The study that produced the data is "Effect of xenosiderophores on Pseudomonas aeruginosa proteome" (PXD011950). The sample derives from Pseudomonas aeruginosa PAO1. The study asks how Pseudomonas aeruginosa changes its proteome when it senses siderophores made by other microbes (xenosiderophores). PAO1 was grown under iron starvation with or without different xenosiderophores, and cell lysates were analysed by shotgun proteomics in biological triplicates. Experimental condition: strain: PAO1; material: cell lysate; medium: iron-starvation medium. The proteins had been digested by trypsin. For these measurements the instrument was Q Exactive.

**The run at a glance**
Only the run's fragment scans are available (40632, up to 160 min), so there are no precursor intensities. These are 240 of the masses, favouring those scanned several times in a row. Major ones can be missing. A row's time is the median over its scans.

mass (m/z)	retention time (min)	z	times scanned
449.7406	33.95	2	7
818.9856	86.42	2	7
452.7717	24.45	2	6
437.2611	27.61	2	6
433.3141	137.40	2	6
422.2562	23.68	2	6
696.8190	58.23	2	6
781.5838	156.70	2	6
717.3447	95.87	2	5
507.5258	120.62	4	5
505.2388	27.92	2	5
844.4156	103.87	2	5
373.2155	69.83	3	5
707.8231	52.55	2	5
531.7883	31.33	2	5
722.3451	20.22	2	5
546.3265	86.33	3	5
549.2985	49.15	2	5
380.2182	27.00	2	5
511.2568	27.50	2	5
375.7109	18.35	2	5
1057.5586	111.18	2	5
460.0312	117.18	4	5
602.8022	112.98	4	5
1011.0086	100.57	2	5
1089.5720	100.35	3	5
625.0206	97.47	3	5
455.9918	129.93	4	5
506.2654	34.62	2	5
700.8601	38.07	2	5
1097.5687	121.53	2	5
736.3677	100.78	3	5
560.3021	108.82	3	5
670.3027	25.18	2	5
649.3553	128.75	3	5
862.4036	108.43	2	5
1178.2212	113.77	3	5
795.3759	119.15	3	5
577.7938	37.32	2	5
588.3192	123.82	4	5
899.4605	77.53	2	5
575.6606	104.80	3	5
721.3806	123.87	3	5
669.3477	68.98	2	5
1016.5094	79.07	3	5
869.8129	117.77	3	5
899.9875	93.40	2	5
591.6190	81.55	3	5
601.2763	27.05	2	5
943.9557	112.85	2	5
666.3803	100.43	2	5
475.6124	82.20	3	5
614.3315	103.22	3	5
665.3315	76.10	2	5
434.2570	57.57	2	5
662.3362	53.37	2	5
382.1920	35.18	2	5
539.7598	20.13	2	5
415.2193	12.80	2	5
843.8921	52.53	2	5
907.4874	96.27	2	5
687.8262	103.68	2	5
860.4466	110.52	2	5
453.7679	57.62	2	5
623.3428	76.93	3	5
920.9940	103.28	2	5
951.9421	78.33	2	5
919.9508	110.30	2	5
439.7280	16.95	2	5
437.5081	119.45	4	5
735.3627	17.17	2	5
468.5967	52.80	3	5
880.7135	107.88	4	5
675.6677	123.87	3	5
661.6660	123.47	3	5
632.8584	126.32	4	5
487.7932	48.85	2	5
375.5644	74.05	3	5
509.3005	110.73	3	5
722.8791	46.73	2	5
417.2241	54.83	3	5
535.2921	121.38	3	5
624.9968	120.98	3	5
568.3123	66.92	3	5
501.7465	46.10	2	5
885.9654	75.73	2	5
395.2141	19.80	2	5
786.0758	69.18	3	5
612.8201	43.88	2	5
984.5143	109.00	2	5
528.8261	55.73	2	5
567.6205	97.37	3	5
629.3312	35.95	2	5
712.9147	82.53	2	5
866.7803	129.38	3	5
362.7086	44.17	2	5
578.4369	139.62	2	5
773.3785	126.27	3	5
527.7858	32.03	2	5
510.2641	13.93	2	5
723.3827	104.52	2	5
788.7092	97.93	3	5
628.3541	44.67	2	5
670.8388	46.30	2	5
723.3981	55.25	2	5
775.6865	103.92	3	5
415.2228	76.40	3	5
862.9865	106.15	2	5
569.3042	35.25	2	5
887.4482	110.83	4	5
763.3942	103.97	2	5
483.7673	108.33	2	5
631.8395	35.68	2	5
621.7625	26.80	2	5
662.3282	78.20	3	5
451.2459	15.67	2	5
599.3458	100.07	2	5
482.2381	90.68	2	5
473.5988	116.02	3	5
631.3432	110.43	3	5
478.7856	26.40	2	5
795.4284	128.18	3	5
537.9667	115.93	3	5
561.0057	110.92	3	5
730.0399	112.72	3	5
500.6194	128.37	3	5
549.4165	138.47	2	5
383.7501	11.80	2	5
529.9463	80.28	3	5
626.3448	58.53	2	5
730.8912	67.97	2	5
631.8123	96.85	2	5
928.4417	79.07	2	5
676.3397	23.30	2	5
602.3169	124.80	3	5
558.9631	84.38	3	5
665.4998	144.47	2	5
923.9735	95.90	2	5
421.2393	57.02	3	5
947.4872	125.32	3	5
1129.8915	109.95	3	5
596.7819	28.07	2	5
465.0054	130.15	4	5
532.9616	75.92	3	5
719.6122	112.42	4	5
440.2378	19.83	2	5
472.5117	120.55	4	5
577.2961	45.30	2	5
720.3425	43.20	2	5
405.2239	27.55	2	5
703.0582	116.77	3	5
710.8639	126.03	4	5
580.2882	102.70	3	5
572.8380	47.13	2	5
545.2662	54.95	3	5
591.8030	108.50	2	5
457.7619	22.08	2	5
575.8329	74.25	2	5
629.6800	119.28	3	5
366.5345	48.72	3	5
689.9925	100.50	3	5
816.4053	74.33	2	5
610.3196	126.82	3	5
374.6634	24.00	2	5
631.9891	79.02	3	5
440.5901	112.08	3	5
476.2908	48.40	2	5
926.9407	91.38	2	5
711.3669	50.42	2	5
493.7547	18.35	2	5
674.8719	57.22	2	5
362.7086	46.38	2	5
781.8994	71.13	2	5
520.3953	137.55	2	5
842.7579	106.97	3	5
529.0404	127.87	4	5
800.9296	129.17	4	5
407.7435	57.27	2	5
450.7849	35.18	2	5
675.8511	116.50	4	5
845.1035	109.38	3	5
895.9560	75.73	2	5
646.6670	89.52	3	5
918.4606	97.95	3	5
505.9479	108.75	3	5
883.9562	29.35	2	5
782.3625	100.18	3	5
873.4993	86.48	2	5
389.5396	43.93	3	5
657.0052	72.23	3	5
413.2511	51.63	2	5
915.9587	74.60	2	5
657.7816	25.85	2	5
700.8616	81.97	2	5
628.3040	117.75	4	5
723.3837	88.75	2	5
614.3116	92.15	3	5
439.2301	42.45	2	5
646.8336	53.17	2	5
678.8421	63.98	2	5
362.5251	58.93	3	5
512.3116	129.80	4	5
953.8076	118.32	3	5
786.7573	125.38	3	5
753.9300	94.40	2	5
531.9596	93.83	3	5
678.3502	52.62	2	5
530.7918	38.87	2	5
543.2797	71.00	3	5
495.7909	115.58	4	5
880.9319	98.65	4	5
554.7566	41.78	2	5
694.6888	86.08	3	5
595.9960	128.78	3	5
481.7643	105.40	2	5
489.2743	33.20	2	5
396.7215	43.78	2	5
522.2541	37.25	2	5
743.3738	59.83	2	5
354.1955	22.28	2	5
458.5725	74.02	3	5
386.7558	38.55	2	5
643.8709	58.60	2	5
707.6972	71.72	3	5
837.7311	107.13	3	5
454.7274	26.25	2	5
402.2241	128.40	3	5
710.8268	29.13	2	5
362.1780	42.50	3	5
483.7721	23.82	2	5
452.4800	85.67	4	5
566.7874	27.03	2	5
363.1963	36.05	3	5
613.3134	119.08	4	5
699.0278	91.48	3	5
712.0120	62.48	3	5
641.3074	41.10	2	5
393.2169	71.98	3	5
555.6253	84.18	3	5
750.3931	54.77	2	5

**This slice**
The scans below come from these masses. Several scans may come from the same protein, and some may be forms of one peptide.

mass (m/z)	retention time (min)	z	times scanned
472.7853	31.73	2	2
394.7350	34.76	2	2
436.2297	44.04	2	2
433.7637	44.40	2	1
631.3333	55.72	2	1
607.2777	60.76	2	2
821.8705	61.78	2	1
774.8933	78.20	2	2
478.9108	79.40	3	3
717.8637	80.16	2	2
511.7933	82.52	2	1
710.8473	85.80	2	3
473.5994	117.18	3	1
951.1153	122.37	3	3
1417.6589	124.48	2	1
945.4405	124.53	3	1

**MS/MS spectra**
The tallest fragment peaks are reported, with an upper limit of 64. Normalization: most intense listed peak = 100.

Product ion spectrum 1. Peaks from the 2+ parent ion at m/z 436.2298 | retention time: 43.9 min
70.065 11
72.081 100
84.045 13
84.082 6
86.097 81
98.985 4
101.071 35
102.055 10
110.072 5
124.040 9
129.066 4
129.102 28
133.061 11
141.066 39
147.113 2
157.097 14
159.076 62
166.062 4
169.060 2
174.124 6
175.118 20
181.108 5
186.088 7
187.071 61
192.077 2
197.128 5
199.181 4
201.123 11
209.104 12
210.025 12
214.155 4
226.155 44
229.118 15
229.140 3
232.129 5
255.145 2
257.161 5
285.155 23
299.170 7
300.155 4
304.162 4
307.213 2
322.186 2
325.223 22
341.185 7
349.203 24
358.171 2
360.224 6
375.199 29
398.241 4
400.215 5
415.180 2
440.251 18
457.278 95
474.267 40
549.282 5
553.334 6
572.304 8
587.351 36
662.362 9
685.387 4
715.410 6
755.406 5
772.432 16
Explained peaks:
  133.061 y1
  232.129 y2
  360.224 y3
  457.278 y4
  229.140 y4 2+
  572.304 y5
  685.387 y6
  187.071 b2
  300.155 b3
  415.180 b4
  440.251 y4-NH3
  169.060 b2-H2O
  159.076 a2
  201.123 LD-CO internal
  226.155 PK internal
  229.118 LD internal
  325.223 PKV internal
  70.065 imm(P)
  72.081 imm(V)
  84.045 imm(E-H2O)
  84.082 imm(K-NH3)
  86.097 imm(L/I)
  102.055 imm(E)
Proposed peptide: GELDPKVN, 99%
Source protein: Fructose-bisphosphate aldolase (fba, Q9I5Y1)
Likely interfering peptide: VGQLVAER/2 at m/z 436.25, with b2 157.097, y1 175.118, b3 285.155, y2 304.162, y3 375.199, b4 398.241, y4 474.267, y5 587.351, y6 715.410, y7 772.432

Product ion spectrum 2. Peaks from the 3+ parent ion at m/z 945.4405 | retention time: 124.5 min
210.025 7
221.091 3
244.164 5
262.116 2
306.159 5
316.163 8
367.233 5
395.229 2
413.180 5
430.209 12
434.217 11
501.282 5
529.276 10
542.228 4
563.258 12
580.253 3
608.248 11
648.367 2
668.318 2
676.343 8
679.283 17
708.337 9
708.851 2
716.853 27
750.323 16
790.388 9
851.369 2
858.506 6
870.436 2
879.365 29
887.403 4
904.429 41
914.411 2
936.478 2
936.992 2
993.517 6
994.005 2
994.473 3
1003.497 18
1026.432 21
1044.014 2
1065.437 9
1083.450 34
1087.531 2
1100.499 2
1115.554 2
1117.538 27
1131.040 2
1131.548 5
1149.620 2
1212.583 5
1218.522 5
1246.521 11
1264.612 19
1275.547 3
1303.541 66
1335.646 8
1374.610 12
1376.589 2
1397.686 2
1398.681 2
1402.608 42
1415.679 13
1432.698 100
Explained peaks:
  306.159 y2
  434.217 y3
  563.258 y4
  676.343 y5
  790.388 y6
  904.429 y7
  1003.497 y8
  1117.538 y9
  1264.612 y10
  1335.646 y11
  1432.698 y12
  716.853 y12 2+
  608.248 b5
  679.283 b6
  750.323 b7
  879.365 b8
  1026.432 b9
  1083.450 b10
  542.228 b10 2+
  1246.521 b11
  1303.541 b12
  1402.608 b13
  887.403 y7-NH3
  1415.679 y12-NH3
  708.337 y12-NH3 2+
  1065.437 b10-H2O
  580.253 a5
  851.369 a8
  1218.522 a11
  1275.547 a12
  1374.610 a13
  221.091 GY internal
  262.116 FN internal
  316.163 PAF internal
  430.209 PAFN internal
  529.276 PAFNV internal
Proposed peptide: (pyro)-QMLDHAAEFGYGVPAFNVNNLEQMR, 99%
Source protein: Fructose-bisphosphate aldolase (fba, Q9I5Y1)

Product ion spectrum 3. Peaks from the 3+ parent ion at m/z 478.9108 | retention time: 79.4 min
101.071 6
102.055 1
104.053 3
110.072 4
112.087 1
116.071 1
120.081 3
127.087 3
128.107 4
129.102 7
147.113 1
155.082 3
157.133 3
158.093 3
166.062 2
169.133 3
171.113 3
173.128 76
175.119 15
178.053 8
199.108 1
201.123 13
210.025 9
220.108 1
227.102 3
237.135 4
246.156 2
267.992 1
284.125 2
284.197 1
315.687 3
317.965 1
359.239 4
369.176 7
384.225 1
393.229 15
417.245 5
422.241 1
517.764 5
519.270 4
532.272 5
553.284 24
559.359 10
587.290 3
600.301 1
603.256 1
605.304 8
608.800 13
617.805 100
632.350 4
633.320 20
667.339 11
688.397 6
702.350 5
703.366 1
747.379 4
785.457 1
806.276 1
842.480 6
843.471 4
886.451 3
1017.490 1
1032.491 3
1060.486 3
Explained peaks:
  175.119 y1
  246.156 y2
  359.239 y3
  519.270 y4
  632.350 y5
  747.379 y6
  517.764 y8 2+
  553.284 y9 2+
  617.805 y10 2+
  667.339 y11 2+
  201.123 b2
  158.093 y1-NH3
  886.451 y7-NH3
  1017.490 y8-NH3
  608.800 y10-H2O 2+
  173.128 a2
  102.055 imm(E)
  104.053 imm(M)
  112.087 imm(R-NH3)
Proposed peptide: TVEAMRDIC(cam)IAR, 99%
Source protein: Fructose-bisphosphate aldolase (fba, Q9I5Y1)

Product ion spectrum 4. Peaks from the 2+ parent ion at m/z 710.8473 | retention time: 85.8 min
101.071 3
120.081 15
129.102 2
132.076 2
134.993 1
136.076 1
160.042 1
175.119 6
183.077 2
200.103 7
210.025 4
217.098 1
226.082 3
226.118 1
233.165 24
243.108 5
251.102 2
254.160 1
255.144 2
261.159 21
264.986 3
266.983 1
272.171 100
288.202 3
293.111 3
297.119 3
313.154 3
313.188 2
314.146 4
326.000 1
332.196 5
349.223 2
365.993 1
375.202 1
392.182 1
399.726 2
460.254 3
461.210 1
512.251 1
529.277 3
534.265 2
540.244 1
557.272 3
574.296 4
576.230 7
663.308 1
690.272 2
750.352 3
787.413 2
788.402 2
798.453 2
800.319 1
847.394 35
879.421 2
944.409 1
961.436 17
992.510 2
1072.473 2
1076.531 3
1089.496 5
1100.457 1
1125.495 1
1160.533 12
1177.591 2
Explained peaks:
  175.119 y1
  272.171 y2
  534.265 y4
  663.308 y5
  847.394 y7
  961.436 y8
  1089.496 y9
  1160.533 y10
  261.159 b2
  332.196 b3
  460.254 b4
  574.296 b5
  254.160 y2-H2O
  255.144 y2-NH3
  944.409 y8-NH3
  1072.473 y9-NH3
  557.272 b5-NH3
  233.165 a2
  200.103 AQ internal
  243.108 QN internal
  313.188 LAQ internal
  314.146 AQN internal
  576.230 PSEFD internal
  101.071 imm(Q)
  120.081 imm(F)
Proposed peptide: FLAQNPSEFDPR, 99%
Source protein: Fructose-bisphosphate aldolase (fba, Q9I5Y1)

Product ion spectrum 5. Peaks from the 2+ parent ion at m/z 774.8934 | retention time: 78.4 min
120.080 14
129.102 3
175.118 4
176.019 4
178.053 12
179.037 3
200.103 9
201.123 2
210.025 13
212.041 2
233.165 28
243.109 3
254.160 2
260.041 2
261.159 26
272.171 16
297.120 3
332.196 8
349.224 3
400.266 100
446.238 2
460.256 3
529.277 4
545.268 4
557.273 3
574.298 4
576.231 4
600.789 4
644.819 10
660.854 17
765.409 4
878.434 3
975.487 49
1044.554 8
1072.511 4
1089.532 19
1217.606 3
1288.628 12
Against scan 4, this peptide measures about 128.09 Da heavier. Shared peaks include that scan's b2, b3, b4 and b5. Shifted by that mass: that scan's y2 to 400.266 (y3 here), y7 to 975.487 (y8 here), y8 to 1089.532 (y9 here), y10 to 1288.628 (y11 here).
Explained peaks:
  400.266 y3
  878.434 y7
  975.487 y8
  1089.532 y9
  545.268 y9 2+
  1288.628 y11
  644.819 y11 2+
  261.159 b2
  332.196 b3
  460.256 b4
  574.298 b5
  129.102 y1-H2O
  1072.511 y9-NH3
  600.789 y10-NH3 2+
  557.273 b5-NH3
  233.165 a2
  200.103 AQ internal
  243.109 QN internal
  254.160 PR internal
  576.231 PSEFD internal
  120.080 imm(F)
Proposed peptide: FLAQNPSEFDPRK, 99%
Source protein: Fructose-bisphosphate aldolase (fba, Q9I5Y1)

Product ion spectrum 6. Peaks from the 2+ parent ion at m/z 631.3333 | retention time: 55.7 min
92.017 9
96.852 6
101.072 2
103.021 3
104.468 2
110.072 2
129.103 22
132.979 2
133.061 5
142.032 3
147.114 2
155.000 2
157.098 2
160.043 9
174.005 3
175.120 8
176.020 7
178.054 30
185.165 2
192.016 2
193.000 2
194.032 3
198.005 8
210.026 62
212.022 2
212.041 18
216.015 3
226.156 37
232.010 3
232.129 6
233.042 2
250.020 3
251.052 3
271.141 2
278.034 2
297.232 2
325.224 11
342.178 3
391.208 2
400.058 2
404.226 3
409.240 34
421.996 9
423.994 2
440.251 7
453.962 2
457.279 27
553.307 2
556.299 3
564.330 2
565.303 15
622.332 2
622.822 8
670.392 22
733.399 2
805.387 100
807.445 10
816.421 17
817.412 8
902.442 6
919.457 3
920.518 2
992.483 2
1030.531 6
Relative to scan 1, this peptide measures about 390.21 Da heavier. Recurring here: scan 1's y1, y2 and y4. Shifted by that mass: scan 1's b4 to 805.387 (b7 here).
Explained peaks:
  133.061 y1
  232.129 y2
  457.279 y4
  391.208 b3
  805.387 b7
  902.442 b8
  1030.531 b9
  565.303 b10 2+
  440.251 y4-NH3
  556.299 b10-H2O 2+
  622.332 parent-H2O 2+
  622.822 parent-NH3 2+
  325.224 PKV internal
Proposed peptide: YARGELDPKVN, 95%
Source protein: Fructose-bisphosphate aldolase (fba, Q9I5Y1)

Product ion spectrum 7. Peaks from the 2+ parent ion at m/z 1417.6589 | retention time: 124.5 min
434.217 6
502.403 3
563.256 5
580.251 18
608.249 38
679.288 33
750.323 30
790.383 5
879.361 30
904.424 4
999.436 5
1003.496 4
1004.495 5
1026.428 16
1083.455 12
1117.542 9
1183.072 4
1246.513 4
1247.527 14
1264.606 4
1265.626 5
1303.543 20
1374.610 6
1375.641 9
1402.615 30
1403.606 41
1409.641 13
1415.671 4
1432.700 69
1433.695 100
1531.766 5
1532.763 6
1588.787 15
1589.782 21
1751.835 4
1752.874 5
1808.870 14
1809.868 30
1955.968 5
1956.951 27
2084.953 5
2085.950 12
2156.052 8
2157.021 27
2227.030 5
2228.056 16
The same neutral mass as scan 2, at another charge and at about the same time. Shared peaks include that scan's y3, y4, y6, y7, y8, y9, y10 and y12.
Explained peaks:
  434.217 y3
  563.256 y4
  790.383 y6
  904.424 y7
  1003.496 y8
  1117.542 y9
  1264.606 y10
  1432.700 y12
  1531.766 y13
  1588.787 y14
  1751.835 y15
  1808.870 y16
  1955.968 y17
  2084.953 y18
  2156.052 y19
  2227.030 y20
  608.249 b5
  679.288 b6
  750.323 b7
  879.361 b8
  1026.428 b9
  1083.455 b10
  1246.513 b11
  1303.543 b12
  1402.615 b13
  1415.671 y12-NH3
  580.251 a5
  1374.610 a13
  1004.495 y8 M+1
  1403.606 b13 M+1
  1433.695 y12 M+1
  1532.763 y13 M+1
  1589.782 y14 M+1
  1809.868 y16 M+1
  2085.950 y18 M+1
Proposed peptide: (pyro)-QMLDHAAEFGYGVPAFNVNNLEQMR, 99%
Source protein: Fructose-bisphosphate aldolase (fba, Q9I5Y1)

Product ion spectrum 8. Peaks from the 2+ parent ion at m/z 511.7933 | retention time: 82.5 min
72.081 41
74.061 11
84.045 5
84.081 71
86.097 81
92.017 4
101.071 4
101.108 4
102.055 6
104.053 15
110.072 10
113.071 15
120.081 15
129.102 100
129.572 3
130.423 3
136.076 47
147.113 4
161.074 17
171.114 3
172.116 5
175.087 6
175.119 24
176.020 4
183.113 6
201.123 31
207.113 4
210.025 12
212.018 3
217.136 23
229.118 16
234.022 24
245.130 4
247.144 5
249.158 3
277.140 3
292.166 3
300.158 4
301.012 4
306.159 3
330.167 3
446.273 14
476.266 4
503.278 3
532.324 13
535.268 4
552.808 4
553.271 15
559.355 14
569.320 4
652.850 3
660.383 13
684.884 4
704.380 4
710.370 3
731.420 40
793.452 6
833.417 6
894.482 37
Explained peaks:
  175.119 y1
  532.324 y4
  660.383 y6
  731.420 y7
  894.482 y8
  292.166 b2
  101.108 a1
  503.278 parent-NH3 2+
  84.081 imm(K-NH3)
  86.097 imm(L/I)
  120.081 imm(F)
  136.076 imm(Y)
Proposed peptide: KYAGAPFLR, 99%
Source protein: Fructose-bisphosphate aldolase (fba, Q9I5Y1)

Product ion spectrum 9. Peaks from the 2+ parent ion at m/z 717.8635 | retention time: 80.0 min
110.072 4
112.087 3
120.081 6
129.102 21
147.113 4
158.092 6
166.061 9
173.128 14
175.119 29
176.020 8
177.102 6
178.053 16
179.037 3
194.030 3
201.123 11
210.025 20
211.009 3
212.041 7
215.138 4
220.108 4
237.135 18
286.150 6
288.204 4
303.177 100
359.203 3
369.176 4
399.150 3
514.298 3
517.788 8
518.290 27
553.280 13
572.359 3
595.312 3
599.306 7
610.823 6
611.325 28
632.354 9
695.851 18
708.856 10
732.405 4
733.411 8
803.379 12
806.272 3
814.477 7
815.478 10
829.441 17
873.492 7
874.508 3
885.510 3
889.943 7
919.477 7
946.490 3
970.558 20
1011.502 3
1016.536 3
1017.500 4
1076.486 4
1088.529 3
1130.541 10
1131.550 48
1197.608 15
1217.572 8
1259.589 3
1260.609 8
Same neutral mass as scan 3, at another charge. Shared peaks include that scan's b2, y1, y5 and y9 2+.
Explained peaks:
  175.119 y1
  632.354 y5
  553.280 y9 2+
  201.123 b2
  803.379 b7
  1076.486 b9
  1260.609 b11
  158.092 y1-NH3
  1017.500 y8-NH3
  1088.529 y9-NH3
  1217.572 y10-NH3
  173.128 a2
  708.856 parent-H2O 2+
  112.087 imm(R-NH3)
Proposed peptide: TVEAMRDIC(cam)IAR, 90%
Source protein: Fructose-bisphosphate aldolase (fba, Q9I5Y1)

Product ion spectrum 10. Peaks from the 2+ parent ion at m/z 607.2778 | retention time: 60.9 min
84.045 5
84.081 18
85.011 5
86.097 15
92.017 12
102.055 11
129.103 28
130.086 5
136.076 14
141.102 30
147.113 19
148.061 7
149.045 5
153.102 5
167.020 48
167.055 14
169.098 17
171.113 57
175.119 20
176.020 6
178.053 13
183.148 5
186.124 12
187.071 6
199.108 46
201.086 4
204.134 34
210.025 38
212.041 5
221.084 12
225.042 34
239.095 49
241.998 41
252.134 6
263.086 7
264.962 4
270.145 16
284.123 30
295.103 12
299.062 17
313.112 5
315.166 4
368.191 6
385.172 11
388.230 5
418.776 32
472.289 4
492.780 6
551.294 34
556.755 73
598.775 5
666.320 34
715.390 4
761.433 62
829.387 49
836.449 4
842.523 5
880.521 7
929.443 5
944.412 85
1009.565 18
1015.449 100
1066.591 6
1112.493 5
Explained peaks:
  175.119 y1
  388.230 y3
  551.294 y4
  666.320 y5
  829.387 y6
  944.412 y7
  1015.449 y8
  1112.493 y9
  556.755 y9 2+
  199.108 b2
  270.145 b3
  385.172 b4
  252.134 b3-H2O
  171.113 a2
  141.102 PA-CO internal
  169.098 PA internal
  187.071 AD internal
  284.123 PAD internal
  136.076 imm(Y)
Proposed peptide: TPADYDYNVR, 99%
Source protein: Fructose-bisphosphate aldolase (fba, Q9I5Y1)

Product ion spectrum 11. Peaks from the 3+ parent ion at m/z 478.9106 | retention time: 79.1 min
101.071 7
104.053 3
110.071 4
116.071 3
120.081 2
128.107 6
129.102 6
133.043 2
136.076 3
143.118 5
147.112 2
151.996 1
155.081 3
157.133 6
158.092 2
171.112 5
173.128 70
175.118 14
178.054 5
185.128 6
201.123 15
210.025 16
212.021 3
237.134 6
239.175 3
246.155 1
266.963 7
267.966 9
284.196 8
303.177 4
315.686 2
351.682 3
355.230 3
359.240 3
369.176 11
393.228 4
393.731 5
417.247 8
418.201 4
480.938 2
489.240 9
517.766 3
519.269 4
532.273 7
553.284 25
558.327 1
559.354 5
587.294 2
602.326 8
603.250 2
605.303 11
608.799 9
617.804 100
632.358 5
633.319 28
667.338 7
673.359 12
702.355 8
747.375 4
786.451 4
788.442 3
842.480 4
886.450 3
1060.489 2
The same precursor as scan 3 and at about the same time. Shared peaks include that scan's y3, y4, y5, y6, y8 2+, y9 2+, y10 2+ and y11 2+.
Explained peaks:
  175.118 y1
  246.155 y2
  359.240 y3
  519.269 y4
  632.358 y5
  747.375 y6
  517.766 y8 2+
  553.284 y9 2+
  617.804 y10 2+
  667.338 y11 2+
  201.123 b2
  158.092 y1-NH3
  886.450 y7-NH3
  608.799 y10-H2O 2+
  173.128 a2
  157.133 IA-CO internal
  185.128 IA internal
  104.053 imm(M)
  133.043 imm(C(cam))
Proposed peptide: TVEAMRDIC(cam)IAR, 99%
Source protein: Fructose-bisphosphate aldolase (fba, Q9I5Y1)

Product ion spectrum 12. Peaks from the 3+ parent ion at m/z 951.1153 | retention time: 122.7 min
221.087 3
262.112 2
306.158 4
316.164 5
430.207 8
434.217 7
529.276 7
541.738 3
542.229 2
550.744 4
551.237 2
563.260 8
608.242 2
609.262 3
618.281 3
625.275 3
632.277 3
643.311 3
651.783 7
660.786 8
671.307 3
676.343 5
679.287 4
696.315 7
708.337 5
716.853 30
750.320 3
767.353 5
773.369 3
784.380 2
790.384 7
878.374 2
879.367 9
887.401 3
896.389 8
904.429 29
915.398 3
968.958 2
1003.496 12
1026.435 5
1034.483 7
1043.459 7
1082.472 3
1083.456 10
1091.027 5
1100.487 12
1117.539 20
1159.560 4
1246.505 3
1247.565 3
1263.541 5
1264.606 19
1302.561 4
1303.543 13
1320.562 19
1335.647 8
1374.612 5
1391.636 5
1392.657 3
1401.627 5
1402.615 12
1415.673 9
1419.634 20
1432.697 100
Against scan 7, this peptide measures about 17.02 Da heavier. Recurring here: that scan's y3, y4, y6, y7, y8, y9, y10 and y12. Moved by the same mass: that scan's b5 to 625.275, b6 to 696.315, b7 to 767.353, b8 to 896.389, b9 to 1043.459.
Explained peaks:
  306.158 y2
  434.217 y3
  563.260 y4
  676.343 y5
  790.384 y6
  904.429 y7
  1003.496 y8
  1117.539 y9
  1264.606 y10
  1335.647 y11
  1432.697 y12
  716.853 y12 2+
  625.275 b5
  696.315 b6
  767.353 b7
  896.389 b8
  1043.459 b9
  1100.487 b10
  550.744 b10 2+
  1263.541 b11
  632.277 b11 2+
  1320.562 b12
  660.786 b12 2+
  1419.634 b13
  887.401 y7-NH3
  1415.673 y12-NH3
  708.337 y12-NH3 2+
  1034.483 y18-NH3 2+
  679.287 b6-NH3
  750.320 b7-NH3
  878.374 b8-H2O
  879.367 b8-NH3
  1026.435 b9-NH3
  1082.472 b10-H2O
  1083.456 b10-NH3
  541.738 b10-H2O 2+
  542.229 b10-NH3 2+
  1302.561 b12-H2O
  1303.543 b12-NH3
  651.783 b12-H2O 2+
  1401.627 b13-H2O
  1402.615 b13-NH3
  1391.636 a13
  316.164 PAF internal
  430.207 PAFN internal
  529.276 PAFNV internal
Proposed peptide: QMLDHAAEFGYGVPAFNVNNLEQMR, 99%
Source protein: Fructose-bisphosphate aldolase (fba, Q9I5Y1)

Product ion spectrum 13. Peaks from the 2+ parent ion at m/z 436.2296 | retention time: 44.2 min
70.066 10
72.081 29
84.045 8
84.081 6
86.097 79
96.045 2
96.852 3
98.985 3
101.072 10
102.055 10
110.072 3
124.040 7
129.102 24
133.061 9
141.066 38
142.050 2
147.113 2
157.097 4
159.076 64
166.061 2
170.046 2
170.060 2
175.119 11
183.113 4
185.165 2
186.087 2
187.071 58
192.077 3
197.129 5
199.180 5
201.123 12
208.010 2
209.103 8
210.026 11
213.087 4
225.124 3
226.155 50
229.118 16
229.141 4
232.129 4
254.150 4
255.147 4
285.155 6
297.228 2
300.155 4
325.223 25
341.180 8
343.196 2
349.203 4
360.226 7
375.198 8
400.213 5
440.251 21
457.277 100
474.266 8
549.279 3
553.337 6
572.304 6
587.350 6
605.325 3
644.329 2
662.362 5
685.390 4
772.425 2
The same precursor as scan 1 and at about the same time. The peaks in common include scan 1's b3, y1, y2, y3, y4, y4 2+, y5 and y6.
Explained peaks:
  133.061 y1
  232.129 y2
  360.226 y3
  457.277 y4
  229.141 y4 2+
  572.304 y5
  685.390 y6
  343.196 y6 2+
  187.071 b2
  300.155 b3
  440.251 y4-NH3
  159.076 a2
  201.123 LD-CO internal
  213.087 DP internal
  226.155 PK internal
  229.118 LD internal
  325.223 PKV internal
  341.180 DPK internal
  70.066 imm(P)
  72.081 imm(V)
  84.045 imm(E-H2O)
  84.081 imm(K-NH3)
  86.097 imm(L/I)
  102.055 imm(E)
Proposed peptide: GELDPKVN, 99%
Source protein: Fructose-bisphosphate aldolase (fba, Q9I5Y1)
Likely interfering peptide: VGQLVAER/2 at m/z 436.25, with b2 157.097, y1 175.119, b3 285.155, y3 375.198, y4 474.266, y5 587.350

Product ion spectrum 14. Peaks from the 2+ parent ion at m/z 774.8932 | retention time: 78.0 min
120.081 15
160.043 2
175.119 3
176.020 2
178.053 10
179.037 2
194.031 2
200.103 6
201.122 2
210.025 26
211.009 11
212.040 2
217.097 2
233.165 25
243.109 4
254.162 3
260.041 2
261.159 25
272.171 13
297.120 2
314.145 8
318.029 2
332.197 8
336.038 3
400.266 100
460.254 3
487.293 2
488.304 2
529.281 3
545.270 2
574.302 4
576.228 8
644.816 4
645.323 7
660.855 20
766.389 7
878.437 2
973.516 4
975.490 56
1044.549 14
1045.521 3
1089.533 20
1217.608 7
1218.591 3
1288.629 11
Same precursor as scan 5 and at about the same time. Shared peaks include that scan's b5, y3, y7, y8, y9, y9 2+, y11 and y11 2+.
Explained peaks:
  400.266 y3
  878.437 y7
  975.490 y8
  1089.533 y9
  545.270 y9 2+
  1288.629 y11
  644.816 y11 2+
  261.159 b2
  332.197 b3
  460.254 b4
  574.302 b5
  233.165 a2
  766.389 parent-NH3 2+
  200.103 AQ internal
  243.109 QN internal
  254.162 PR internal
  314.145 AQN internal
  576.228 PSEFD internal
  120.081 imm(F)
Proposed peptide: FLAQNPSEFDPRK, 99%
Source protein: Fructose-bisphosphate aldolase (fba, Q9I5Y1)

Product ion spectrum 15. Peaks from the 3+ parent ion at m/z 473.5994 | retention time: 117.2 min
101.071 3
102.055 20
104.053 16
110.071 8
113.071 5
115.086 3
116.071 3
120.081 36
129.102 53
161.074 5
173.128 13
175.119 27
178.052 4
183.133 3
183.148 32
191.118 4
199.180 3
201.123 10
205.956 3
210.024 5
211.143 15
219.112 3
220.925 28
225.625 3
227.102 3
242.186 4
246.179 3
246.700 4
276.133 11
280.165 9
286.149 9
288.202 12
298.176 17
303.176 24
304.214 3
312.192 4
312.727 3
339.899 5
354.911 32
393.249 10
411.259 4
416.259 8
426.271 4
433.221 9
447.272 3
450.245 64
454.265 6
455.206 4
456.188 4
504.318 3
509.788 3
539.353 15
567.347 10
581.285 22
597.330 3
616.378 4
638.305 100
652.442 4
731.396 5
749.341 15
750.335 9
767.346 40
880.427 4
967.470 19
Explained peaks:
  175.119 y1
  303.176 y2
  450.245 y3
  225.625 y3 2+
  581.285 y4
  638.305 y5
  767.346 y6
  880.427 y7
  967.470 y8
  242.186 b2
  539.353 b5
  652.442 b6
  286.149 y2-NH3
  433.221 y3-NH3
  749.341 y6-H2O
  173.128 IS-CO internal
  183.148 PI-CO internal
  201.123 IS internal
  211.143 PI internal
  276.133 FQ internal
  280.165 PIS-H2O internal
  298.176 PIS internal
  411.259 PISL internal
  426.271 KPIS internal
  101.071 imm(Q)
  102.055 imm(E)
  104.053 imm(M)
  120.081 imm(F)
Proposed peptide: IKPISLEGMFQR, 99%
Source protein: Fructose-bisphosphate aldolase (fba, Q9I5Y1)

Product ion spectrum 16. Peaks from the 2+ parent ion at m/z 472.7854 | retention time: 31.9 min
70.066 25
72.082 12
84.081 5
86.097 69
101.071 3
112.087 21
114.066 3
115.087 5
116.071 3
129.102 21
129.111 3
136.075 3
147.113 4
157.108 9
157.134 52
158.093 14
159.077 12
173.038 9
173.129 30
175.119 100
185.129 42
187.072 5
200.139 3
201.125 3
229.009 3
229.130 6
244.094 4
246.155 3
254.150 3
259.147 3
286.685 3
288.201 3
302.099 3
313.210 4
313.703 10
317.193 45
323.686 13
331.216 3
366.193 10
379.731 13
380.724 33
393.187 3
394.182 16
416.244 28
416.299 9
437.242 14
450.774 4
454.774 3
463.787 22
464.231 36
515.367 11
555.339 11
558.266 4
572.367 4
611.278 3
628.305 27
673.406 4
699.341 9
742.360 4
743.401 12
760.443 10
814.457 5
Explained peaks:
  175.119 y1
  331.216 y2
  572.367 y5
  286.685 y5 2+
  673.406 y6
  760.443 y7
  380.724 y7 2+
  416.244 y8 2+
  185.129 b2
  157.108 y1-H2O
  158.093 y1-NH3
  313.210 y2-H2O
  555.339 y5-NH3
  814.457 y8-NH3
  254.150 b3-H2O
  157.134 a2
  159.077 AS internal
  86.097 imm(L/I)
  112.087 imm(R-NH3)
Proposed peptide: LASTGAIRR, 90%
Source protein: Fructose-bisphosphate aldolase (fba, Q9I5Y1)

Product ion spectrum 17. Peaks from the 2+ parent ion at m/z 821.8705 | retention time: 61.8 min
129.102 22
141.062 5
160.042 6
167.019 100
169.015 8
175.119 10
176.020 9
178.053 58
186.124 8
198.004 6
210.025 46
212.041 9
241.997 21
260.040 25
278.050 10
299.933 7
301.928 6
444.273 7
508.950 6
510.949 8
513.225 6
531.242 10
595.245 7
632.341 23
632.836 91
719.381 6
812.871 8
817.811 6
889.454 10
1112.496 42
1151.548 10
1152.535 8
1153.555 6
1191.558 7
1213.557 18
Explained peaks:
  175.119 y1
  1112.496 y9
  1213.557 y10
  531.242 b5
  513.225 b5-H2O
  812.871 parent-H2O 2+
Proposed peptide: EDGKTPADYDYNVR, 60%
Source protein: Fructose-bisphosphate aldolase (fba, Q9I5Y1), if the peptide is right

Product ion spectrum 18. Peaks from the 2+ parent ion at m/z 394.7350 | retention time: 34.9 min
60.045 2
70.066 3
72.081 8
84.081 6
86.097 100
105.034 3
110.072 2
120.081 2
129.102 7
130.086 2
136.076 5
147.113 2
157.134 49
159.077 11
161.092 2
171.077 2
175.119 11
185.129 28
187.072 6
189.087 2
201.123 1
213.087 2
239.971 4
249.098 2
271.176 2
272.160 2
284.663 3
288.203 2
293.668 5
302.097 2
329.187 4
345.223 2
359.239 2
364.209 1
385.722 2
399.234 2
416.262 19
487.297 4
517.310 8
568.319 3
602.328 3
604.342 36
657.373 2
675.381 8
Relative to scan 16, this peptide measures about 156.10 Da lighter. Recurring here: that scan's b2 and y1. Shifted by that mass: scan 16's y5 to 416.262 (y4 here), y6 to 517.310 (y5 here), y7 to 604.342 (y6 here).
Explained peaks:
  175.119 y1
  288.203 y2
  359.239 y3
  416.262 y4
  517.310 y5
  604.342 y6
  675.381 y7
  185.129 b2
  272.160 b3
  271.176 y2-NH3
  399.234 y4-NH3
  293.668 y6-H2O 2+
  657.373 y7-H2O
  329.187 y7-H2O 2+
  157.134 a2
  159.077 AS internal
  161.092 ST-CO internal
  171.077 ST-H2O internal
  189.087 ST internal
  60.045 imm(S)
  86.097 imm(L/I)
Proposed peptide: LASTGAIR, 99%
Source protein: Fructose-bisphosphate aldolase (fba, Q9I5Y1)

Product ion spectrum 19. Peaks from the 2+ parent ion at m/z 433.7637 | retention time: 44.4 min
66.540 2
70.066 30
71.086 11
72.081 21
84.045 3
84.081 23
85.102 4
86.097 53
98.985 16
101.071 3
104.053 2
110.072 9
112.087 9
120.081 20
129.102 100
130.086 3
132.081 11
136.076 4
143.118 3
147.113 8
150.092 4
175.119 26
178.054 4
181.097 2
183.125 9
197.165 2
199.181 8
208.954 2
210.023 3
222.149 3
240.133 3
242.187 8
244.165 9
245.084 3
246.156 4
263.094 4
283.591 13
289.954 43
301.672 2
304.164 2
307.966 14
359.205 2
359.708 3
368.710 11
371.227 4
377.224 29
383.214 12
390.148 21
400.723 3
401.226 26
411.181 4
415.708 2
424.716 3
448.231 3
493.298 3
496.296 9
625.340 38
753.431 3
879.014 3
Explained peaks:
  175.119 y1
  246.156 y2
  383.214 y3
  496.296 y4
  625.340 y5
  753.431 y6
  377.224 y6 2+
  242.187 b2
  371.227 b3
  304.164 y5-H2O 2+
  368.710 y6-NH3 2+
  84.045 imm(E-H2O)
  84.081 imm(K-NH3)
  86.097 imm(L/I)
  110.072 imm(H)
  112.087 imm(R-NH3)
Proposed peptide: IKEIHAR, 98%
Source protein: Fructose-bisphosphate aldolase (fba, Q9I5Y1)

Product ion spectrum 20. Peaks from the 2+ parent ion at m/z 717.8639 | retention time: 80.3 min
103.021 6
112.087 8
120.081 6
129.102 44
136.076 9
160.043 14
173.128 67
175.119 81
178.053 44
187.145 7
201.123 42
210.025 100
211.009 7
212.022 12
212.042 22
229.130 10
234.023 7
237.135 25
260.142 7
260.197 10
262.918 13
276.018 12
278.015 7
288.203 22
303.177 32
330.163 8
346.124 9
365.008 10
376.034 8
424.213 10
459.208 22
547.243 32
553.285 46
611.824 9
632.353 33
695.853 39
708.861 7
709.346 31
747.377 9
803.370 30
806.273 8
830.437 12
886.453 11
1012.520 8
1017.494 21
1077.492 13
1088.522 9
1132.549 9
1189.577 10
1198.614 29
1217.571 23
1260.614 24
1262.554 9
Same precursor as scan 9 and at about the same time. Recurring here: scan 9's b2, b7, b11, y1, y5 and y9 2+.
Explained peaks:
  175.119 y1
  632.353 y5
  747.377 y6
  553.285 y9 2+
  201.123 b2
  330.163 b3
  803.370 b7
  1189.577 b10
  1260.614 b11
  229.130 y2-NH3
  886.453 y7-NH3
  1017.494 y8-NH3
  1088.522 y9-NH3
  1217.571 y10-NH3
  173.128 a2
  708.861 parent-H2O 2+
  709.346 parent-NH3 2+
  112.087 imm(R-NH3)
Proposed peptide: TVEAMRDIC(cam)IAR, 99%
Source protein: Fructose-bisphosphate aldolase (fba, Q9I5Y1)

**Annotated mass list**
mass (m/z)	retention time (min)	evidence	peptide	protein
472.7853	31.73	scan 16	LASTGAIRR	fba
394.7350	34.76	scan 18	LASTGAIR	fba
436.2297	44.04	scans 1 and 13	GELDPKVN	fba
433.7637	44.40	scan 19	IKEIHAR	fba
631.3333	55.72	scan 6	YARGELDPKVN	fba
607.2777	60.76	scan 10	TPADYDYNVR	fba
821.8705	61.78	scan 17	EDGKTPADYDYNVR (uncertain)	fba, if the peptide is right
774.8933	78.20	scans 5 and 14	FLAQNPSEFDPRK	fba
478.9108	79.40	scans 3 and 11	TVEAMRDIC(cam)IAR	fba
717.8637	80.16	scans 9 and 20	TVEAMRDIC(cam)IAR	fba
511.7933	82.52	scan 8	KYAGAPFLR	fba
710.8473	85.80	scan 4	FLAQNPSEFDPR	fba
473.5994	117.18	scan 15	IKPISLEGMFQR	fba
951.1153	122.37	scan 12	QMLDHAAEFGYGVPAFNVNNLEQMR	fba
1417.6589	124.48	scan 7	(pyro)-QMLDHAAEFGYGVPAFNVNNLEQMR	fba
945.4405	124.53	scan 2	(pyro)-QMLDHAAEFGYGVPAFNVNNLEQMR	fba

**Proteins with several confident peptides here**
- Scans 1, 2, 3, 4, 5, 6, 7, 8, 9, 10, 11, 12, 13, 14, 15, 16, 18, 19 and 20: 12 peptides of Fructose-bisphosphate aldolase (fba, Q9I5Y1). These scans cover residues 8-32, 55-63, 114-123, 217-223, 282-303, 308-319 and 332-354 of its 354 residues. Scan 17 may belong here too.